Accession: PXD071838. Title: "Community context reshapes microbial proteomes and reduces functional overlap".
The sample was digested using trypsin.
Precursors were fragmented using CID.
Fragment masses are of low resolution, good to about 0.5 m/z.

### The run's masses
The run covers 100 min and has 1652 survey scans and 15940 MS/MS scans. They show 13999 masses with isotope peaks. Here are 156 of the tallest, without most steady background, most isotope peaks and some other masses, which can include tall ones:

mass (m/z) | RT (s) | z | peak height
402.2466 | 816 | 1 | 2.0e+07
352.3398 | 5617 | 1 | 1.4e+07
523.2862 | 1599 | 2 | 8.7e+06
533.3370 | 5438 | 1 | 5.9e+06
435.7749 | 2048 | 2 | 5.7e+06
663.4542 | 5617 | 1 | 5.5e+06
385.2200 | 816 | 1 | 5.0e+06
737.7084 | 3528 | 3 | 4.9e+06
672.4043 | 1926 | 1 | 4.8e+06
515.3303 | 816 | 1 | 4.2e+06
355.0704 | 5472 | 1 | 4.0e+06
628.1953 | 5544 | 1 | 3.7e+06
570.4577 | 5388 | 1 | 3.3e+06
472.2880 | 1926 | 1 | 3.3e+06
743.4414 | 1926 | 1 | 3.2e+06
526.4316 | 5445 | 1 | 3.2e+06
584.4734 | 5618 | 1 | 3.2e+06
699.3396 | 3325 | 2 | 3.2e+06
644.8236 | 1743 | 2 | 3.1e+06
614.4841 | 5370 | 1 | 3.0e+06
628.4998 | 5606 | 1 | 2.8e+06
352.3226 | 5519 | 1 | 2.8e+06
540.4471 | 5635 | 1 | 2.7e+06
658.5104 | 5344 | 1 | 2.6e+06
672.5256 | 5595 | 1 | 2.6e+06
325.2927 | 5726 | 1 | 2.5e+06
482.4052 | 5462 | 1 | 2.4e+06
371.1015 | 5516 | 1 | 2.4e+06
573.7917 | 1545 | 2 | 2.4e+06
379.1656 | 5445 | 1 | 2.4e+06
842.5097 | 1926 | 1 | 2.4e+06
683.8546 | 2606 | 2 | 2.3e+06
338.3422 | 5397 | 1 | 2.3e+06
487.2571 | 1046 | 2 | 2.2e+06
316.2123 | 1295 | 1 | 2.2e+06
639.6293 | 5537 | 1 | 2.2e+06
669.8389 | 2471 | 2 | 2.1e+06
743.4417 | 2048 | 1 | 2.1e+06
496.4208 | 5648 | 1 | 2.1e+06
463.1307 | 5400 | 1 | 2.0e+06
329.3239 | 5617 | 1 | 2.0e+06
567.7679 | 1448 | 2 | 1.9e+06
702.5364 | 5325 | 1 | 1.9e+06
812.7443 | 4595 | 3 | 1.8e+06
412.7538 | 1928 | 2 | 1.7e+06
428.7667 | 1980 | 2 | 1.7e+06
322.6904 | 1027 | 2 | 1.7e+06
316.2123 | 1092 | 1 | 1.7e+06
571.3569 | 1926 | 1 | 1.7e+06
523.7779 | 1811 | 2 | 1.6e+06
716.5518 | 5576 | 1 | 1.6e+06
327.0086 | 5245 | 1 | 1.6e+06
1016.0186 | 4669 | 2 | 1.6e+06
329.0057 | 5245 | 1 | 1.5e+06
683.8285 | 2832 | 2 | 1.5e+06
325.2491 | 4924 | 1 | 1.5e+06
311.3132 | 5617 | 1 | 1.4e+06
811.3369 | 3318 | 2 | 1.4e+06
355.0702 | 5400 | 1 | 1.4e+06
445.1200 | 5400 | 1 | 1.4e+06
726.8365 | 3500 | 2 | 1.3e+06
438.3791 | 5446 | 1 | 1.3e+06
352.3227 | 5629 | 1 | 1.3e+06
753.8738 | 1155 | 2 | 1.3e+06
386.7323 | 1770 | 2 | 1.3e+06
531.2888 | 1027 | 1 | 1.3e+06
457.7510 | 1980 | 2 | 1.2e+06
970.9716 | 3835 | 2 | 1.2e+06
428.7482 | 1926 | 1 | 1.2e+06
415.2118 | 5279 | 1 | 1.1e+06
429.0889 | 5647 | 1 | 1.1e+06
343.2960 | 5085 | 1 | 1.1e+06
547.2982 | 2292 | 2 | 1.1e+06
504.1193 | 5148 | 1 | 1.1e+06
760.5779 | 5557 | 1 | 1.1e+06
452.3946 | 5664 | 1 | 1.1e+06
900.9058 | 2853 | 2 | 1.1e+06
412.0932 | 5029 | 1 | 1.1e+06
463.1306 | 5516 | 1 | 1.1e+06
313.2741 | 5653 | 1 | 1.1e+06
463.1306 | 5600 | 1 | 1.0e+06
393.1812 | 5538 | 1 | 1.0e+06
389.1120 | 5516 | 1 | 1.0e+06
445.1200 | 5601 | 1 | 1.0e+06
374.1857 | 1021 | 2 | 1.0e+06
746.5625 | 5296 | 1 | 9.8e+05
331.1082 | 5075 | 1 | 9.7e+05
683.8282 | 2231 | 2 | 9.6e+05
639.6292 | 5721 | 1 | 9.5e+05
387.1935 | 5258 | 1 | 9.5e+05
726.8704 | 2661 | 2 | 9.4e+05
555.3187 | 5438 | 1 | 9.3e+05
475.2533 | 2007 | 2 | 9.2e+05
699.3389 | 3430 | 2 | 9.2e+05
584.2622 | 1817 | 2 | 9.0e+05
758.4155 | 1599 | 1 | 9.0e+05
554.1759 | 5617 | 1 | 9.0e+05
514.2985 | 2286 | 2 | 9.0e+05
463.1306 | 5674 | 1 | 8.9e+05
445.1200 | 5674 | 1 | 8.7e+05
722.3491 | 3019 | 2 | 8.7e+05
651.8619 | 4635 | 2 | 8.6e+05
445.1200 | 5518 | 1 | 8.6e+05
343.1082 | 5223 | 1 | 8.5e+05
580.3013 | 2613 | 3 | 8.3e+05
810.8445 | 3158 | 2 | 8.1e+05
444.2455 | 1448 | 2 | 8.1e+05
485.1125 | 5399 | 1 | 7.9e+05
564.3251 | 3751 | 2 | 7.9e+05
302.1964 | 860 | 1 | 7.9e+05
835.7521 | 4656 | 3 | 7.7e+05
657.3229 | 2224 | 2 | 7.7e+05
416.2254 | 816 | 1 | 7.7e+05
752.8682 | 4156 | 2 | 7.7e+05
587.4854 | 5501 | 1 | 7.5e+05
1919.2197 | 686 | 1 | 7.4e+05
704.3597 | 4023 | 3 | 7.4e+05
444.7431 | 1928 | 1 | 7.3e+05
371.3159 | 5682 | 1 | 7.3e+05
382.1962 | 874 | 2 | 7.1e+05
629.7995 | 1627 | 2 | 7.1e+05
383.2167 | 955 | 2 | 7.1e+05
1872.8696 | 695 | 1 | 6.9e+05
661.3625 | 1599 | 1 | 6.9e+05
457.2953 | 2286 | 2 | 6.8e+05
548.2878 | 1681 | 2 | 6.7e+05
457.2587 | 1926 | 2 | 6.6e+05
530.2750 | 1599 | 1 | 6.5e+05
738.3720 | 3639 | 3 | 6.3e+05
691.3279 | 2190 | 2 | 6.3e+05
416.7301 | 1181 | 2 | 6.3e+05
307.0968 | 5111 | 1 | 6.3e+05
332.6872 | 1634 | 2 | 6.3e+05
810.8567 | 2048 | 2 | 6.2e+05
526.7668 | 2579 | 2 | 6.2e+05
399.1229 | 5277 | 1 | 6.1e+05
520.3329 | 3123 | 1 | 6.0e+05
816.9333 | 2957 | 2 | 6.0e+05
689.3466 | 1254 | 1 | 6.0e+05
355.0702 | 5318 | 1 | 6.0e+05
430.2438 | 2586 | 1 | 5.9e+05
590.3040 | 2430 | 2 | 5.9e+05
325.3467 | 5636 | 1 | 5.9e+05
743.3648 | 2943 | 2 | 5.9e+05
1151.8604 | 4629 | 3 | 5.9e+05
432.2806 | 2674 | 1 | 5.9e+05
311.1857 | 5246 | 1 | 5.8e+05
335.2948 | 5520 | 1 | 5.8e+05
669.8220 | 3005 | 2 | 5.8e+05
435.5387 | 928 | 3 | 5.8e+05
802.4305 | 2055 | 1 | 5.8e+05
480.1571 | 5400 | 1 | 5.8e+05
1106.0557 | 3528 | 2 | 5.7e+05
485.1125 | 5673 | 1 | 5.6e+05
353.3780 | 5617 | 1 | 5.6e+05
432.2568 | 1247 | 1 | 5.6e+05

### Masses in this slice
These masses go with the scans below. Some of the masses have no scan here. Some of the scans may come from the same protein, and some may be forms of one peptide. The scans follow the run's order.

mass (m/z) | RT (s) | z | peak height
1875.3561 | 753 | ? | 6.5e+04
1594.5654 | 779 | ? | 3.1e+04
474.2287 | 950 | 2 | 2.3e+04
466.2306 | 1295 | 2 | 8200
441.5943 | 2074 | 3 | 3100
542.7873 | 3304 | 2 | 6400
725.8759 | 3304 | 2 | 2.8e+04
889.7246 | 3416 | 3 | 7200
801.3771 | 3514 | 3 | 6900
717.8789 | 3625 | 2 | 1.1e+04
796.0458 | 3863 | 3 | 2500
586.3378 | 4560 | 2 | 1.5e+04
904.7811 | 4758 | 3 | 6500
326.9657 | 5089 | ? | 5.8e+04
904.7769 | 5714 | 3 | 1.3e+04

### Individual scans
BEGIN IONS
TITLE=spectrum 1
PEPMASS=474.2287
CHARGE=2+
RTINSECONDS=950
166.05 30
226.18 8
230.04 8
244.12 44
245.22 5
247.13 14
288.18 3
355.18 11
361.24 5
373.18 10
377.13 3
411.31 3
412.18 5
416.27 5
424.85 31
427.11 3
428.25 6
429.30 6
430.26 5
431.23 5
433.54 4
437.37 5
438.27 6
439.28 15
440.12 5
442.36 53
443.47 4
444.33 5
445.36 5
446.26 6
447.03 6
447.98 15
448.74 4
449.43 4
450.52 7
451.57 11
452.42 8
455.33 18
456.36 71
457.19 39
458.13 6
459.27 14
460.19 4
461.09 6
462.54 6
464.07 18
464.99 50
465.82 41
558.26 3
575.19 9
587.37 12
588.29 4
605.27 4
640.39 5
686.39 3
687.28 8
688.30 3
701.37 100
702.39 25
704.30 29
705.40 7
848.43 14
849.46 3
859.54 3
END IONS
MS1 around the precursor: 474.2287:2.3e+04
Candidate peptides:
1) VM[Oxidation]NDVEPK | secure, 99%
Ions assigned:
| m/z | ion |
|---|---|
| 244.12 | y(2) |
| 373.18 | y(3) |
| 587.37 | y(5) |
| 701.37 | y(6) |
| 848.43 | y(7) |
| 424.85 | y(7)²⁺ |
| 247.13 | b(2) |
| 361.24 | b(3) |
| 575.19 | b(5) |
| 704.30 | b(6) |
| 226.18 | y(2)-H2O |
| 355.18 | y(3)-H2O |
| 455.33 | y(4)-NH3 |
| 558.26 | b(5)-NH3 |
| 686.39 | b(6)-H2O |
| 687.28 | b(6)-NH3 |
| 464.99 | parent-H2O²⁺ |
| 588.29 | y(5) 13C |
| 688.30 | b(6)-NH3 13C |
| 702.39 | y(6) 13C |
| 705.40 | b(6) 13C |
| 849.46 | y(7) 13C |

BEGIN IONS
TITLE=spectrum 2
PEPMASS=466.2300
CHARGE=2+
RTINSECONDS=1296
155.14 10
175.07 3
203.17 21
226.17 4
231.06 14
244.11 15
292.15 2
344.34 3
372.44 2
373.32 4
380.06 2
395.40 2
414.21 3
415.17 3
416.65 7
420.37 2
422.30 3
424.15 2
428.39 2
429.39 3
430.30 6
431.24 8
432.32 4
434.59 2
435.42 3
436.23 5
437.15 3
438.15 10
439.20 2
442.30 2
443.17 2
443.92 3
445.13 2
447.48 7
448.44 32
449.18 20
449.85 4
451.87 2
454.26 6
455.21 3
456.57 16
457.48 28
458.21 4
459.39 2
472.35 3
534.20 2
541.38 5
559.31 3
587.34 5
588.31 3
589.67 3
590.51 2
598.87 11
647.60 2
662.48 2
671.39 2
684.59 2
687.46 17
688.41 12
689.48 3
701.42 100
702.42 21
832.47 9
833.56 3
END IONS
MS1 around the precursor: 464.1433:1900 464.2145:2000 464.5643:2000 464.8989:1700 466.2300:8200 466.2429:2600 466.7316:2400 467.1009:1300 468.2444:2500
Against scan 1, the neutral mass is about 16.00 Da lighter. Recurring here: that scan's y(2), y(3), y(5) and y(6). Shifted by that mass: that scan's b(2) to 231.06, b(5) to 559.31, b(6) to 688.41, y(7) to 832.47.
Candidate peptides:
1) VMNDVEPK | secure, 99%
Ions assigned:
| m/z | ion |
|---|---|
| 244.11 | y(2) |
| 373.32 | y(3) |
| 472.35 | y(4) |
| 587.34 | y(5) |
| 701.42 | y(6) |
| 832.47 | y(7) |
| 231.06 | b(2) |
| 559.31 | b(5) |
| 688.41 | b(6) |
| 226.17 | y(2)-H2O |
| 454.26 | y(4)-H2O |
| 442.30 | b(4)-H2O |
| 541.38 | b(5)-H2O |
| 671.39 | b(6)-NH3 |
| 203.17 | a(2) |
| 457.48 | parent-H2O²⁺ |
| 689.48 | b(6) 13C |
| 702.42 | y(6) 13C |
| 833.56 | y(7) 13C |

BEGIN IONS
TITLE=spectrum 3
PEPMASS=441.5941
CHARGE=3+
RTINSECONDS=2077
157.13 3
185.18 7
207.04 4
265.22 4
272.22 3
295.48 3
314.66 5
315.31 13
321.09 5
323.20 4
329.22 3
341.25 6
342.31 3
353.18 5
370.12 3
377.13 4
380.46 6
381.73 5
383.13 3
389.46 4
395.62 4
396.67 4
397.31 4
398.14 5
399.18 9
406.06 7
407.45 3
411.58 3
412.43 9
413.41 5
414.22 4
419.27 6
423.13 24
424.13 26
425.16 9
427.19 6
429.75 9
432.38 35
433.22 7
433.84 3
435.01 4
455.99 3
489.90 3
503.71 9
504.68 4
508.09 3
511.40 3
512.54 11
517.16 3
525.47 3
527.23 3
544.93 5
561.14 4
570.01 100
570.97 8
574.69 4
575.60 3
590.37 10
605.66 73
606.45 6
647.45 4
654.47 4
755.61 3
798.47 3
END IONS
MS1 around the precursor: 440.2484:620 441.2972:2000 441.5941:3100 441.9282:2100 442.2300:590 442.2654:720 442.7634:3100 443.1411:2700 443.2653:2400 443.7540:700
Candidate peptides:
1) IADQKIELPPAK | secure, 99%
Ions assigned:
| m/z | ion |
|---|---|
| 315.31 | y(3) |
| 412.43 | y(4) |
| 525.47 | y(5) |
| 654.47 | y(6) |
| 512.54 | y(9)²⁺ |
| 570.01 | y(10)²⁺ |
| 605.66 | y(11)²⁺ |
| 185.18 | b(2) |
| 798.47 | b(7) |
| 272.22 | a(3) |
| 503.71 | y(9)-H2O²⁺ or y(9)-NH3²⁺ |

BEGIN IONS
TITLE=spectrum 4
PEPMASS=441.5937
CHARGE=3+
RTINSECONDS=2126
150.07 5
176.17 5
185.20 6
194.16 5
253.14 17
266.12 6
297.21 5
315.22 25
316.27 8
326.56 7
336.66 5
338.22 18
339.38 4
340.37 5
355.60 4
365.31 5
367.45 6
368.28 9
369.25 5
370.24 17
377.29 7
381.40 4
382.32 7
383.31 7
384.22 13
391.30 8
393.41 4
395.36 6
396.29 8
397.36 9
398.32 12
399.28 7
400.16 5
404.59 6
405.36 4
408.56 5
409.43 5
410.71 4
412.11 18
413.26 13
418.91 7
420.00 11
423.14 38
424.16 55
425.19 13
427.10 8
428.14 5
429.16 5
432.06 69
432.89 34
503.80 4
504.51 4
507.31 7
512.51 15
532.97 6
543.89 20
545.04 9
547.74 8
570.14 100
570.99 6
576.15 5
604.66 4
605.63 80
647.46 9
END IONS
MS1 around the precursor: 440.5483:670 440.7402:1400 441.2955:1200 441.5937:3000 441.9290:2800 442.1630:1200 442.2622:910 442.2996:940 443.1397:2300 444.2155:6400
The same precursor as scan 3. Shared peaks include scan 3's b(2), y(3), y(4), y(9)²⁺, y(10)²⁺ and y(11)²⁺.
Candidate peptides:
1) IADQKIELPPAK | secure, 99%
Ions assigned:
| m/z | ion |
|---|---|
| 315.22 | y(3) |
| 412.11 | y(4) |
| 384.22 | y(7)²⁺ |
| 512.51 | y(9)²⁺ |
| 570.14 | y(10)²⁺ |
| 605.63 | y(11)²⁺ |
| 185.20 | b(2) |

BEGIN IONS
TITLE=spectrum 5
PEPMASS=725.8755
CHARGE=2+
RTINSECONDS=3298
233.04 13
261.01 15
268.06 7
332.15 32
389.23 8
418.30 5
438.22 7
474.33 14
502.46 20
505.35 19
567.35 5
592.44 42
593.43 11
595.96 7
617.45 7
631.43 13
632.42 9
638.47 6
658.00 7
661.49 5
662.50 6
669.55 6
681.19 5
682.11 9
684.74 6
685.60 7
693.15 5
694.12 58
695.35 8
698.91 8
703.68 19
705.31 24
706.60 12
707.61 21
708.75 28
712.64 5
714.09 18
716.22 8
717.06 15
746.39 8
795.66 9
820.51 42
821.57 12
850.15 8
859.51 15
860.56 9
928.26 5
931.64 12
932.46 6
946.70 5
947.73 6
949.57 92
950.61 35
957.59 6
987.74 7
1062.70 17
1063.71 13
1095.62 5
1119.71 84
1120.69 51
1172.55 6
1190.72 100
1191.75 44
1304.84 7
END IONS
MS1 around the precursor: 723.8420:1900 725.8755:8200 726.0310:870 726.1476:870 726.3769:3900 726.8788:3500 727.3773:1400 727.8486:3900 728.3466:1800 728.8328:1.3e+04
Candidate peptides:
1) M[Oxidation]IAGLEDISSGTLK | secure, 99%
Ions assigned:
| m/z | ion |
|---|---|
| 418.30 | y(4) |
| 505.35 | y(5) |
| 592.44 | y(6) |
| 820.51 | y(8) |
| 949.57 | y(9) |
| 1062.70 | y(10) |
| 1119.71 | y(11) |
| 1190.72 | y(12) |
| 595.96 | y(12)²⁺ |
| 332.15 | b(3) |
| 389.23 | b(4) |
| 502.46 | b(5) |
| 631.43 | b(6) |
| 746.39 | b(7) |
| 859.51 | b(8) |
| 946.70 | b(9) |
| 1304.84 | b(13) |
| 931.64 | y(9)-H2O |
| 474.33 | a(5) |
| 717.06 | parent-H2O²⁺ |
| 593.43 | y(6) 13C |
| 821.57 | y(8) 13C |
| 860.56 | b(8) 13C |
| 950.61 | y(9) 13C |
| 1063.71 | y(10) 13C |
| 1120.69 | y(11) 13C |
| 1191.75 | y(12) 13C |

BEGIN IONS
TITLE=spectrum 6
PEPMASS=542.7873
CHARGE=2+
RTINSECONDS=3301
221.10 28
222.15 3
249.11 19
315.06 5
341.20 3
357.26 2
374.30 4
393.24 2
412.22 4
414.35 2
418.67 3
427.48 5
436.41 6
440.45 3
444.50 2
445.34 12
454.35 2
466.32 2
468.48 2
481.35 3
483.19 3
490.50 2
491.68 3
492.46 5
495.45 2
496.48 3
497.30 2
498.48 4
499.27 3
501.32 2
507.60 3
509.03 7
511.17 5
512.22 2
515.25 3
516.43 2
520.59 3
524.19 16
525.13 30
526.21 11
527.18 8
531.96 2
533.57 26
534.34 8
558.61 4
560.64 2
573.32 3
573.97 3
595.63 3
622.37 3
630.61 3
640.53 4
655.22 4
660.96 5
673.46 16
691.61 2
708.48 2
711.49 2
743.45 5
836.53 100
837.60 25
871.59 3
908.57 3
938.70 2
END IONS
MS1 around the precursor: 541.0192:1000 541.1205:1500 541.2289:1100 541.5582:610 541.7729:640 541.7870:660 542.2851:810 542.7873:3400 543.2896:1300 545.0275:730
Candidate peptides:
1) TFYDIANIK | secure, 99%
Ions assigned:
| m/z | ion |
|---|---|
| 374.30 | y(3) |
| 445.34 | y(4) |
| 673.46 | y(6) |
| 836.53 | y(7) |
| 249.11 | b(2) |
| 412.22 | b(3) |
| 711.49 | b(6) |
| 357.26 | y(3)-NH3 |
| 622.37 | b(5)-H2O |
| 221.10 | a(2) |
| 533.57 | parent-H2O²⁺ |
| 837.60 | y(7) 13C |

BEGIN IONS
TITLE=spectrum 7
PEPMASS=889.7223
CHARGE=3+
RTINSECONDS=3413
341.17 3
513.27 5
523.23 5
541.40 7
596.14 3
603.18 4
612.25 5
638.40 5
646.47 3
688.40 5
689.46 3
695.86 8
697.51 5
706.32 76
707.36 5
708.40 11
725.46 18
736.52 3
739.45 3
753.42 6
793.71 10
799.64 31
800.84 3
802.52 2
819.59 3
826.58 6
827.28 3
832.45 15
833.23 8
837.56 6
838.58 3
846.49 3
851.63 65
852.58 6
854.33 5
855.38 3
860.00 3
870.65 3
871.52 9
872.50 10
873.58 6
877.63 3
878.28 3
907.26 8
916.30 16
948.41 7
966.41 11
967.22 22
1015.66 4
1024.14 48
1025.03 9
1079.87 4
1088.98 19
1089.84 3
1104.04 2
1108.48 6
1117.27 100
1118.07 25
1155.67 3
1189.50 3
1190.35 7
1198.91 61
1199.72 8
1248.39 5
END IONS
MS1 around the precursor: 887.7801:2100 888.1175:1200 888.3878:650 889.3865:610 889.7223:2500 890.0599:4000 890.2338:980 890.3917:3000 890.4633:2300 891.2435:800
Candidate peptides:
1) ATVYGEDTEPVDVTGGWHDAGDYGR | secure, 99%
Ions assigned:
| m/z | ion |
|---|---|
| 638.40 | y(6) |
| 646.47 | y(12)²⁺ |
| 695.86 | y(13)²⁺ |
| 851.63 | y(16)²⁺ |
| 916.30 | y(17)²⁺ |
| 1024.14 | y(19)²⁺ |
| 1117.27 | y(21)²⁺ |
| 1198.91 | y(22)²⁺ |
| 799.64 | y(22)³⁺ |
| 832.45 | y(23)³⁺ |
| 837.56 | b(8) |
| 872.50 | y(8)-H2O |
| 948.41 | b(9)-H2O |
| 708.40 | a(7) |
| 966.41 | b(9) or y(18)²⁺ |
| 838.58 | b(8) 13C |
| 873.58 | y(8)-H2O 13C |

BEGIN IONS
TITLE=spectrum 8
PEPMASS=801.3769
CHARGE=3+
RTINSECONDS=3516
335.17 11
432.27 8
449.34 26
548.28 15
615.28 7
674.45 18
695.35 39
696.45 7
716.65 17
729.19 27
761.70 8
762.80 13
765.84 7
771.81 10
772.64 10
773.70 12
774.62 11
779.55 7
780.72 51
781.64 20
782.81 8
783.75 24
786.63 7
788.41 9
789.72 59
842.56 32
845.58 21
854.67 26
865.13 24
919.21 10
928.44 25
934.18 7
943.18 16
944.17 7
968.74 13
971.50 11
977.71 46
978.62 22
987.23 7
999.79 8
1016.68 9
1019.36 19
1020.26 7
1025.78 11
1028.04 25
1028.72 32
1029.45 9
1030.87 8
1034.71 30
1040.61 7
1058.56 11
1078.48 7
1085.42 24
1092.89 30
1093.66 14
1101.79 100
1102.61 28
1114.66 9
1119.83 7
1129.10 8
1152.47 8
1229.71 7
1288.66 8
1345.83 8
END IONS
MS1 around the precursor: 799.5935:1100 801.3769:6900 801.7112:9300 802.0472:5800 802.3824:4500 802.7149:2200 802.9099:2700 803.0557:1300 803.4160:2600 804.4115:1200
Candidate peptides:
1) VTFGIRPEDVDDSEM[Oxidation]FVNTSK | secure, 99%
Ions assigned:
| m/z | ion |
|---|---|
| 335.17 | y(3) |
| 449.34 | y(4) |
| 548.28 | y(5) |
| 695.35 | y(6) |
| 842.56 | y(7) |
| 971.50 | y(8) |
| 1058.56 | y(9) |
| 1288.66 | y(11) |
| 865.13 | y(15)²⁺ |
| 943.18 | y(16)²⁺ |
| 999.79 | y(17)²⁺ |
| 1028.04 | y(18)²⁺ |
| 1101.79 | y(19)²⁺ |
| 1152.47 | y(20)²⁺ |
| 674.45 | b(6) |
| 1114.66 | b(10) |
| 1229.71 | b(11) |
| 615.28 | b(11)²⁺ |
| 716.65 | b(13)²⁺ |
| 780.72 | b(14)²⁺ |
| 854.67 | b(15)²⁺ |
| 977.71 | b(17)²⁺ |
| 1034.71 | b(18)²⁺ |
| 1085.42 | b(19)²⁺ |
| 432.27 | y(4)-NH3 |
| 1040.61 | y(9)-H2O |
| 934.18 | y(16)-H2O²⁺ |
| 845.58 | b(15)-H2O²⁺ |
| 919.21 | b(16)-H2O²⁺ |
| 968.74 | b(17)-H2O²⁺ |
| 696.45 | y(6) 13C |

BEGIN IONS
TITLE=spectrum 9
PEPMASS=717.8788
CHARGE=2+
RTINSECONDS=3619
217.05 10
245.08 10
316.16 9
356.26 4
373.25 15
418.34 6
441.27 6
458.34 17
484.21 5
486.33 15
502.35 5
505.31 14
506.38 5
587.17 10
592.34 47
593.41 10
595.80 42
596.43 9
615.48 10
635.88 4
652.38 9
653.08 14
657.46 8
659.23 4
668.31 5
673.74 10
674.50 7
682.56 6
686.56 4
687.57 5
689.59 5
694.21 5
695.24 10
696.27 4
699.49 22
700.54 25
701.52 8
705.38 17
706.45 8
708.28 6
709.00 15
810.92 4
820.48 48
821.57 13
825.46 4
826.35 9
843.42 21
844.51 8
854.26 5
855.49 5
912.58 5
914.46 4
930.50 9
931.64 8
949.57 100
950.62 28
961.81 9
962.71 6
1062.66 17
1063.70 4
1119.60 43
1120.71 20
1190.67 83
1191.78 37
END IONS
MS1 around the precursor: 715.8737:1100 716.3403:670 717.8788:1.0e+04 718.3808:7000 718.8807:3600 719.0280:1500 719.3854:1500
Against scan 5, the neutral mass is about 15.99 Da lighter. The peaks in common include scan 5's y(5), y(6), y(8), y(9), y(10), y(11), y(12) and y(12)²⁺. Moved by the same mass: that scan's b(3) to 316.16, b(4) to 373.25, b(5) to 486.33, b(6) to 615.48, b(8) to 843.42.
Candidate peptides:
1) MIAGLEDISSGTLK | secure, 99%
Ions assigned:
| m/z | ion |
|---|---|
| 418.34 | y(4) |
| 505.31 | y(5) |
| 592.34 | y(6) |
| 705.38 | y(7) |
| 820.48 | y(8) |
| 949.57 | y(9) |
| 1062.66 | y(10) |
| 1119.60 | y(11) |
| 1190.67 | y(12) |
| 595.80 | y(12)²⁺ |
| 652.38 | y(13)²⁺ |
| 245.08 | b(2) |
| 316.16 | b(3) |
| 373.25 | b(4) |
| 486.33 | b(5) |
| 615.48 | b(6) |
| 843.42 | b(8) |
| 930.50 | b(9) |
| 687.57 | y(7)-H2O |
| 825.46 | b(8)-H2O |
| 912.58 | b(9)-H2O |
| 217.05 | a(2) |
| 458.34 | a(5) |
| 709.00 | parent-H2O²⁺ |
| 506.38 | y(5) 13C |
| 593.41 | y(6) 13C |
| 706.45 | y(7) 13C |
| 821.57 | y(8) 13C |
| 844.51 | b(8) 13C |
| 950.62 | y(9) 13C |
| 1063.70 | y(10) 13C |
| 1120.71 | y(11) 13C |
| 1191.78 | y(12) 13C |

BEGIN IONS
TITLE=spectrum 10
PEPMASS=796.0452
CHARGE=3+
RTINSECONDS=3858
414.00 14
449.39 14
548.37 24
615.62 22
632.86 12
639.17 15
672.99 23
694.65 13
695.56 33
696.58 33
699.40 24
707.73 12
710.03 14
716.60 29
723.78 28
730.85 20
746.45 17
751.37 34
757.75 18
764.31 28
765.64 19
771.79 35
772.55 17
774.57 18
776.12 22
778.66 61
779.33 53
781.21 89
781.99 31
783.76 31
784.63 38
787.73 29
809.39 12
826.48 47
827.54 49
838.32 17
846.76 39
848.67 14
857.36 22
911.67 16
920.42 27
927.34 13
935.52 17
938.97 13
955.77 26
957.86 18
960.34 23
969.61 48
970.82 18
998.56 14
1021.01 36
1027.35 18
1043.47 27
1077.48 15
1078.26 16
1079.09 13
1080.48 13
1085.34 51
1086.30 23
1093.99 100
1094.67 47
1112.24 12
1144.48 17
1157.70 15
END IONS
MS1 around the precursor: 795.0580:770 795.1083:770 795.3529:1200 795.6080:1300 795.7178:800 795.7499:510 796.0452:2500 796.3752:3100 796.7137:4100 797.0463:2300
Compared with scan 8, the neutral mass is about 16.00 Da lighter. Recurring here: scan 8's b(11)²⁺, b(13)²⁺, b(14)²⁺, y(4), y(5) and y(6). Shifted by that mass, divided by the ion's charge: scan 8's b(15)²⁺ to 846.76, b(17)²⁺ to 969.61, b(19)²⁺ to 1077.48, y(7) to 826.48, y(8) to 955.77.
Candidate peptides:
1) VTFGIRPEDVDDSEMFVNTSK | secure, 99%
Ions assigned:
| m/z | ion |
|---|---|
| 449.39 | y(4) |
| 548.37 | y(5) |
| 695.56 | y(6) |
| 826.48 | y(7) |
| 414.00 | y(7)²⁺ |
| 955.77 | y(8) |
| 1157.70 | y(10) |
| 857.36 | y(15)²⁺ |
| 1093.99 | y(19)²⁺ |
| 1144.48 | y(20)²⁺ |
| 771.79 | b(7) |
| 615.62 | b(11)²⁺ |
| 672.99 | b(12)²⁺ |
| 716.60 | b(13)²⁺ |
| 781.21 | b(14)²⁺ |
| 846.76 | b(15)²⁺ |
| 969.61 | b(17)²⁺ |
| 1077.48 | b(19)²⁺ |

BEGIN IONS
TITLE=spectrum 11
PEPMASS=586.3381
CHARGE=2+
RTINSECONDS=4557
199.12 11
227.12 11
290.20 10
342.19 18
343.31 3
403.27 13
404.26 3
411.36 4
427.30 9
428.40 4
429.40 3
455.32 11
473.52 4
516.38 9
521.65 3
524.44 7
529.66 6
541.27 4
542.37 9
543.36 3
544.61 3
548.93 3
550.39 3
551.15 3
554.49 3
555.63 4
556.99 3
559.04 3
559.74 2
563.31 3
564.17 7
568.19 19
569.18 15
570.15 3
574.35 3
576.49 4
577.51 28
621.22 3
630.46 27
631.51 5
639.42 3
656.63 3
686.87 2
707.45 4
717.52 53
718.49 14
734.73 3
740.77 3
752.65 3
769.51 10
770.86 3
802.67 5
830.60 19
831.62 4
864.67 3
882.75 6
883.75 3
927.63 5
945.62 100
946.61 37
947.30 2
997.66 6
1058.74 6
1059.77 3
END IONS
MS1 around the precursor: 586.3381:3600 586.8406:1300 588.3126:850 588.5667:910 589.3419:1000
Candidate peptides:
1) ILDLSNLLDR | secure, 99%
Ions assigned:
| m/z | ion |
|---|---|
| 290.20 | y(2) |
| 403.27 | y(3) |
| 516.38 | y(4) |
| 630.46 | y(5) |
| 717.52 | y(6) |
| 830.60 | y(7) |
| 945.62 | y(8) |
| 1058.74 | y(9) |
| 227.12 | b(2) |
| 342.19 | b(3) |
| 455.32 | b(4) |
| 542.37 | b(5) |
| 769.51 | b(7) |
| 997.66 | b(9) |
| 927.63 | y(8)-H2O |
| 524.44 | b(5)-H2O |
| 639.42 | b(6)-NH3 |
| 864.67 | b(8)-H2O |
| 199.12 | a(2) |
| 427.30 | a(4) |
| 577.51 | parent-H2O²⁺ |
| 404.26 | y(3) 13C |
| 543.36 | b(5) 13C |
| 631.51 | y(5) 13C |
| 718.49 | y(6) 13C |
| 831.62 | y(7) 13C |
| 946.61 | y(8) 13C |
| 1059.77 | y(9) 13C |

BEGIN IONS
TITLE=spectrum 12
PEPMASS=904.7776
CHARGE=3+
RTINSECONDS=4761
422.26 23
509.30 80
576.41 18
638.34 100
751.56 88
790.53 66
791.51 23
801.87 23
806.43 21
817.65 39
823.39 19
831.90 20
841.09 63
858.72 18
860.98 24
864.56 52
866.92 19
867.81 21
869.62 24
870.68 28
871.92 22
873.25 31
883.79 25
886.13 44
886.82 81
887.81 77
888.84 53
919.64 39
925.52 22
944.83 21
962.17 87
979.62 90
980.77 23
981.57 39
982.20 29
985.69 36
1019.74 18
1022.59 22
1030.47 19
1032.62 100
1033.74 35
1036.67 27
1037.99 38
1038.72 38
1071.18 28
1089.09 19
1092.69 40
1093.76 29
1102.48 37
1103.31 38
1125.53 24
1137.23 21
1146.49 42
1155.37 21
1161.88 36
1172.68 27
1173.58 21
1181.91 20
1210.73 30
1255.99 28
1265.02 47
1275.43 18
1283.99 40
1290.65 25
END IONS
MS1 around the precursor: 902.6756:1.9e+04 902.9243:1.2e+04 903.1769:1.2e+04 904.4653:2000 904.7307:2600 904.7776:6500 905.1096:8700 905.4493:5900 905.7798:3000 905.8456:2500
Candidate peptides:
1) ALYDLDVEIEENSELDLLESFQK | secure, 99%
Ions assigned:
| m/z | ion |
|---|---|
| 422.26 | y(3) |
| 509.30 | y(4) |
| 638.34 | y(5) |
| 751.56 | y(6) |
| 864.56 | y(7) |
| 979.62 | y(8) |
| 1092.69 | y(9) |
| 841.09 | y(14)²⁺ |
| 962.17 | y(16)²⁺ |
| 1125.53 | y(19)²⁺ |
| 1265.02 | y(21)²⁺ |
| 576.41 | b(5) |
| 790.53 | b(7) |
| 919.64 | b(8) |
| 1032.62 | b(9) |
| 1290.65 | b(11) |
| 867.81 | b(15)²⁺ |
| 981.57 | b(17)²⁺ |
| 1037.99 | b(18)²⁺ |
| 1102.48 | b(19)²⁺ |
| 1146.49 | b(20)²⁺ |
| 1283.99 | b(22)²⁺ |
| 858.72 | b(15)-H2O²⁺ |
| 1137.23 | b(20)-H2O²⁺ |
| 1210.73 | b(21)-H2O²⁺ |
| 791.51 | b(7) 13C |
| 980.77 | y(8) 13C |
| 1033.74 | b(9) 13C |
| 1093.76 | y(9) 13C |

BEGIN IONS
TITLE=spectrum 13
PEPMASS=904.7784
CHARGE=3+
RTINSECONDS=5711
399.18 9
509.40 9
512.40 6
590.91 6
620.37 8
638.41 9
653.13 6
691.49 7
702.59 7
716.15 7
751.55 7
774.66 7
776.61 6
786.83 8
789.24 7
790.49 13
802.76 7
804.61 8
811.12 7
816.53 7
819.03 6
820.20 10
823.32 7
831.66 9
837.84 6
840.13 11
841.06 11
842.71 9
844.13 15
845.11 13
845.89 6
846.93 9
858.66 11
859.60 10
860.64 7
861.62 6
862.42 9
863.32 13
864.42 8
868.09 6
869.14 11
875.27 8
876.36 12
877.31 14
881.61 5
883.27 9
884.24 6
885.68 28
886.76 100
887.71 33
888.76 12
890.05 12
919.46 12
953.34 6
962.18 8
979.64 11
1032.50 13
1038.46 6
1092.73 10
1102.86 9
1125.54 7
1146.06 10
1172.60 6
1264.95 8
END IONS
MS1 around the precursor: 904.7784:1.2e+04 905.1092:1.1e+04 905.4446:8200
Same precursor as scan 12, but 16 min later. Recurring here: that scan's y(4), y(5), y(6), y(8), y(9), y(14)²⁺, y(16)²⁺ and y(19)²⁺.
Candidate peptides:
1) ALYDLDVEIEENSELDLLESFQK | secure, 99%
Ions assigned:
| m/z | ion |
|---|---|
| 509.40 | y(4) |
| 638.41 | y(5) |
| 751.55 | y(6) |
| 979.64 | y(8) |
| 1092.73 | y(9) |
| 776.61 | y(13)²⁺ |
| 841.06 | y(14)²⁺ |
| 962.18 | y(16)²⁺ |
| 1125.54 | y(19)²⁺ |
| 691.49 | b(6) |
| 790.49 | b(7) |
| 919.46 | b(8) |
| 1032.50 | b(9) |
| 811.12 | b(14)²⁺ |
| 1102.86 | b(19)²⁺ |
| 1146.06 | b(20)²⁺ |
| 620.37 | y(5)-H2O |
| 858.66 | b(15)-H2O²⁺ |

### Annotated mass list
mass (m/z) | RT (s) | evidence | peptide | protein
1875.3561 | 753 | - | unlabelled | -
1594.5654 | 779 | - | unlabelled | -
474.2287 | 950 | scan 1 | VM[Oxidation]NDVEPK | Multiple sugar transport system ATP-binding protein (A0A1M5ZY59)
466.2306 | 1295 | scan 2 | VMNDVEPK | Multiple sugar transport system ATP-binding protein (A0A1M5ZY59)
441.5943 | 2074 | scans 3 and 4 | IADQKIELPPAK | Multiple sugar transport system ATP-binding protein (A0A1M5ZY59)
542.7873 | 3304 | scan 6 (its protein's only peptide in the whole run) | TFYDIANIK | Simple sugar transport system permease protein (A0A1M5Z291) (rests on one peptide)
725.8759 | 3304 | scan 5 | M[Oxidation]IAGLEDISSGTLK | Multiple sugar transport system ATP-binding protein (A0A1M5ZY59)
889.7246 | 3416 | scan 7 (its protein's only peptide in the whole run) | ATVYGEDTEPVDVTGGWHDAGDYGR | Endoglucanase (A0A1M5UXA3) (rests on one peptide)
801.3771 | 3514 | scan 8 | VTFGIRPEDVDDSEM[Oxidation]FVNTSK | Multiple sugar transport system ATP-binding protein (A0A1M5ZY59)
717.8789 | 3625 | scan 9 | MIAGLEDISSGTLK | Multiple sugar transport system ATP-binding protein (A0A1M5ZY59)
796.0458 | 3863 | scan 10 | VTFGIRPEDVDDSEMFVNTSK | Multiple sugar transport system ATP-binding protein (A0A1M5ZY59)
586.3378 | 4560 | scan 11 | ILDLSNLLDR | Multiple sugar transport system ATP-binding protein (A0A1M5ZY59)
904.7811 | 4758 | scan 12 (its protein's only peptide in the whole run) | ALYDLDVEIEENSELDLLESFQK | L-fucose isomerase (A0A1M7HVE1) (rests on one peptide)
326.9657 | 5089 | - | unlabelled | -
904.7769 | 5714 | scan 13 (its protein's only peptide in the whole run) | ALYDLDVEIEENSELDLLESFQK | L-fucose isomerase (A0A1M7HVE1) (rests on one peptide)

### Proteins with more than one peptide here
- Scans 1, 2, 3, 4, 5, 8, 9, 10 and 11: 5 peptides of Multiple sugar transport system ATP-binding protein (SAMN02745229_02820, A0A1M5ZY59, Butyrivibrio fibrisolvens). These scans cover residues 49-62, 67-74, 121-130, 258-269 and 283-303 of its 369 residues.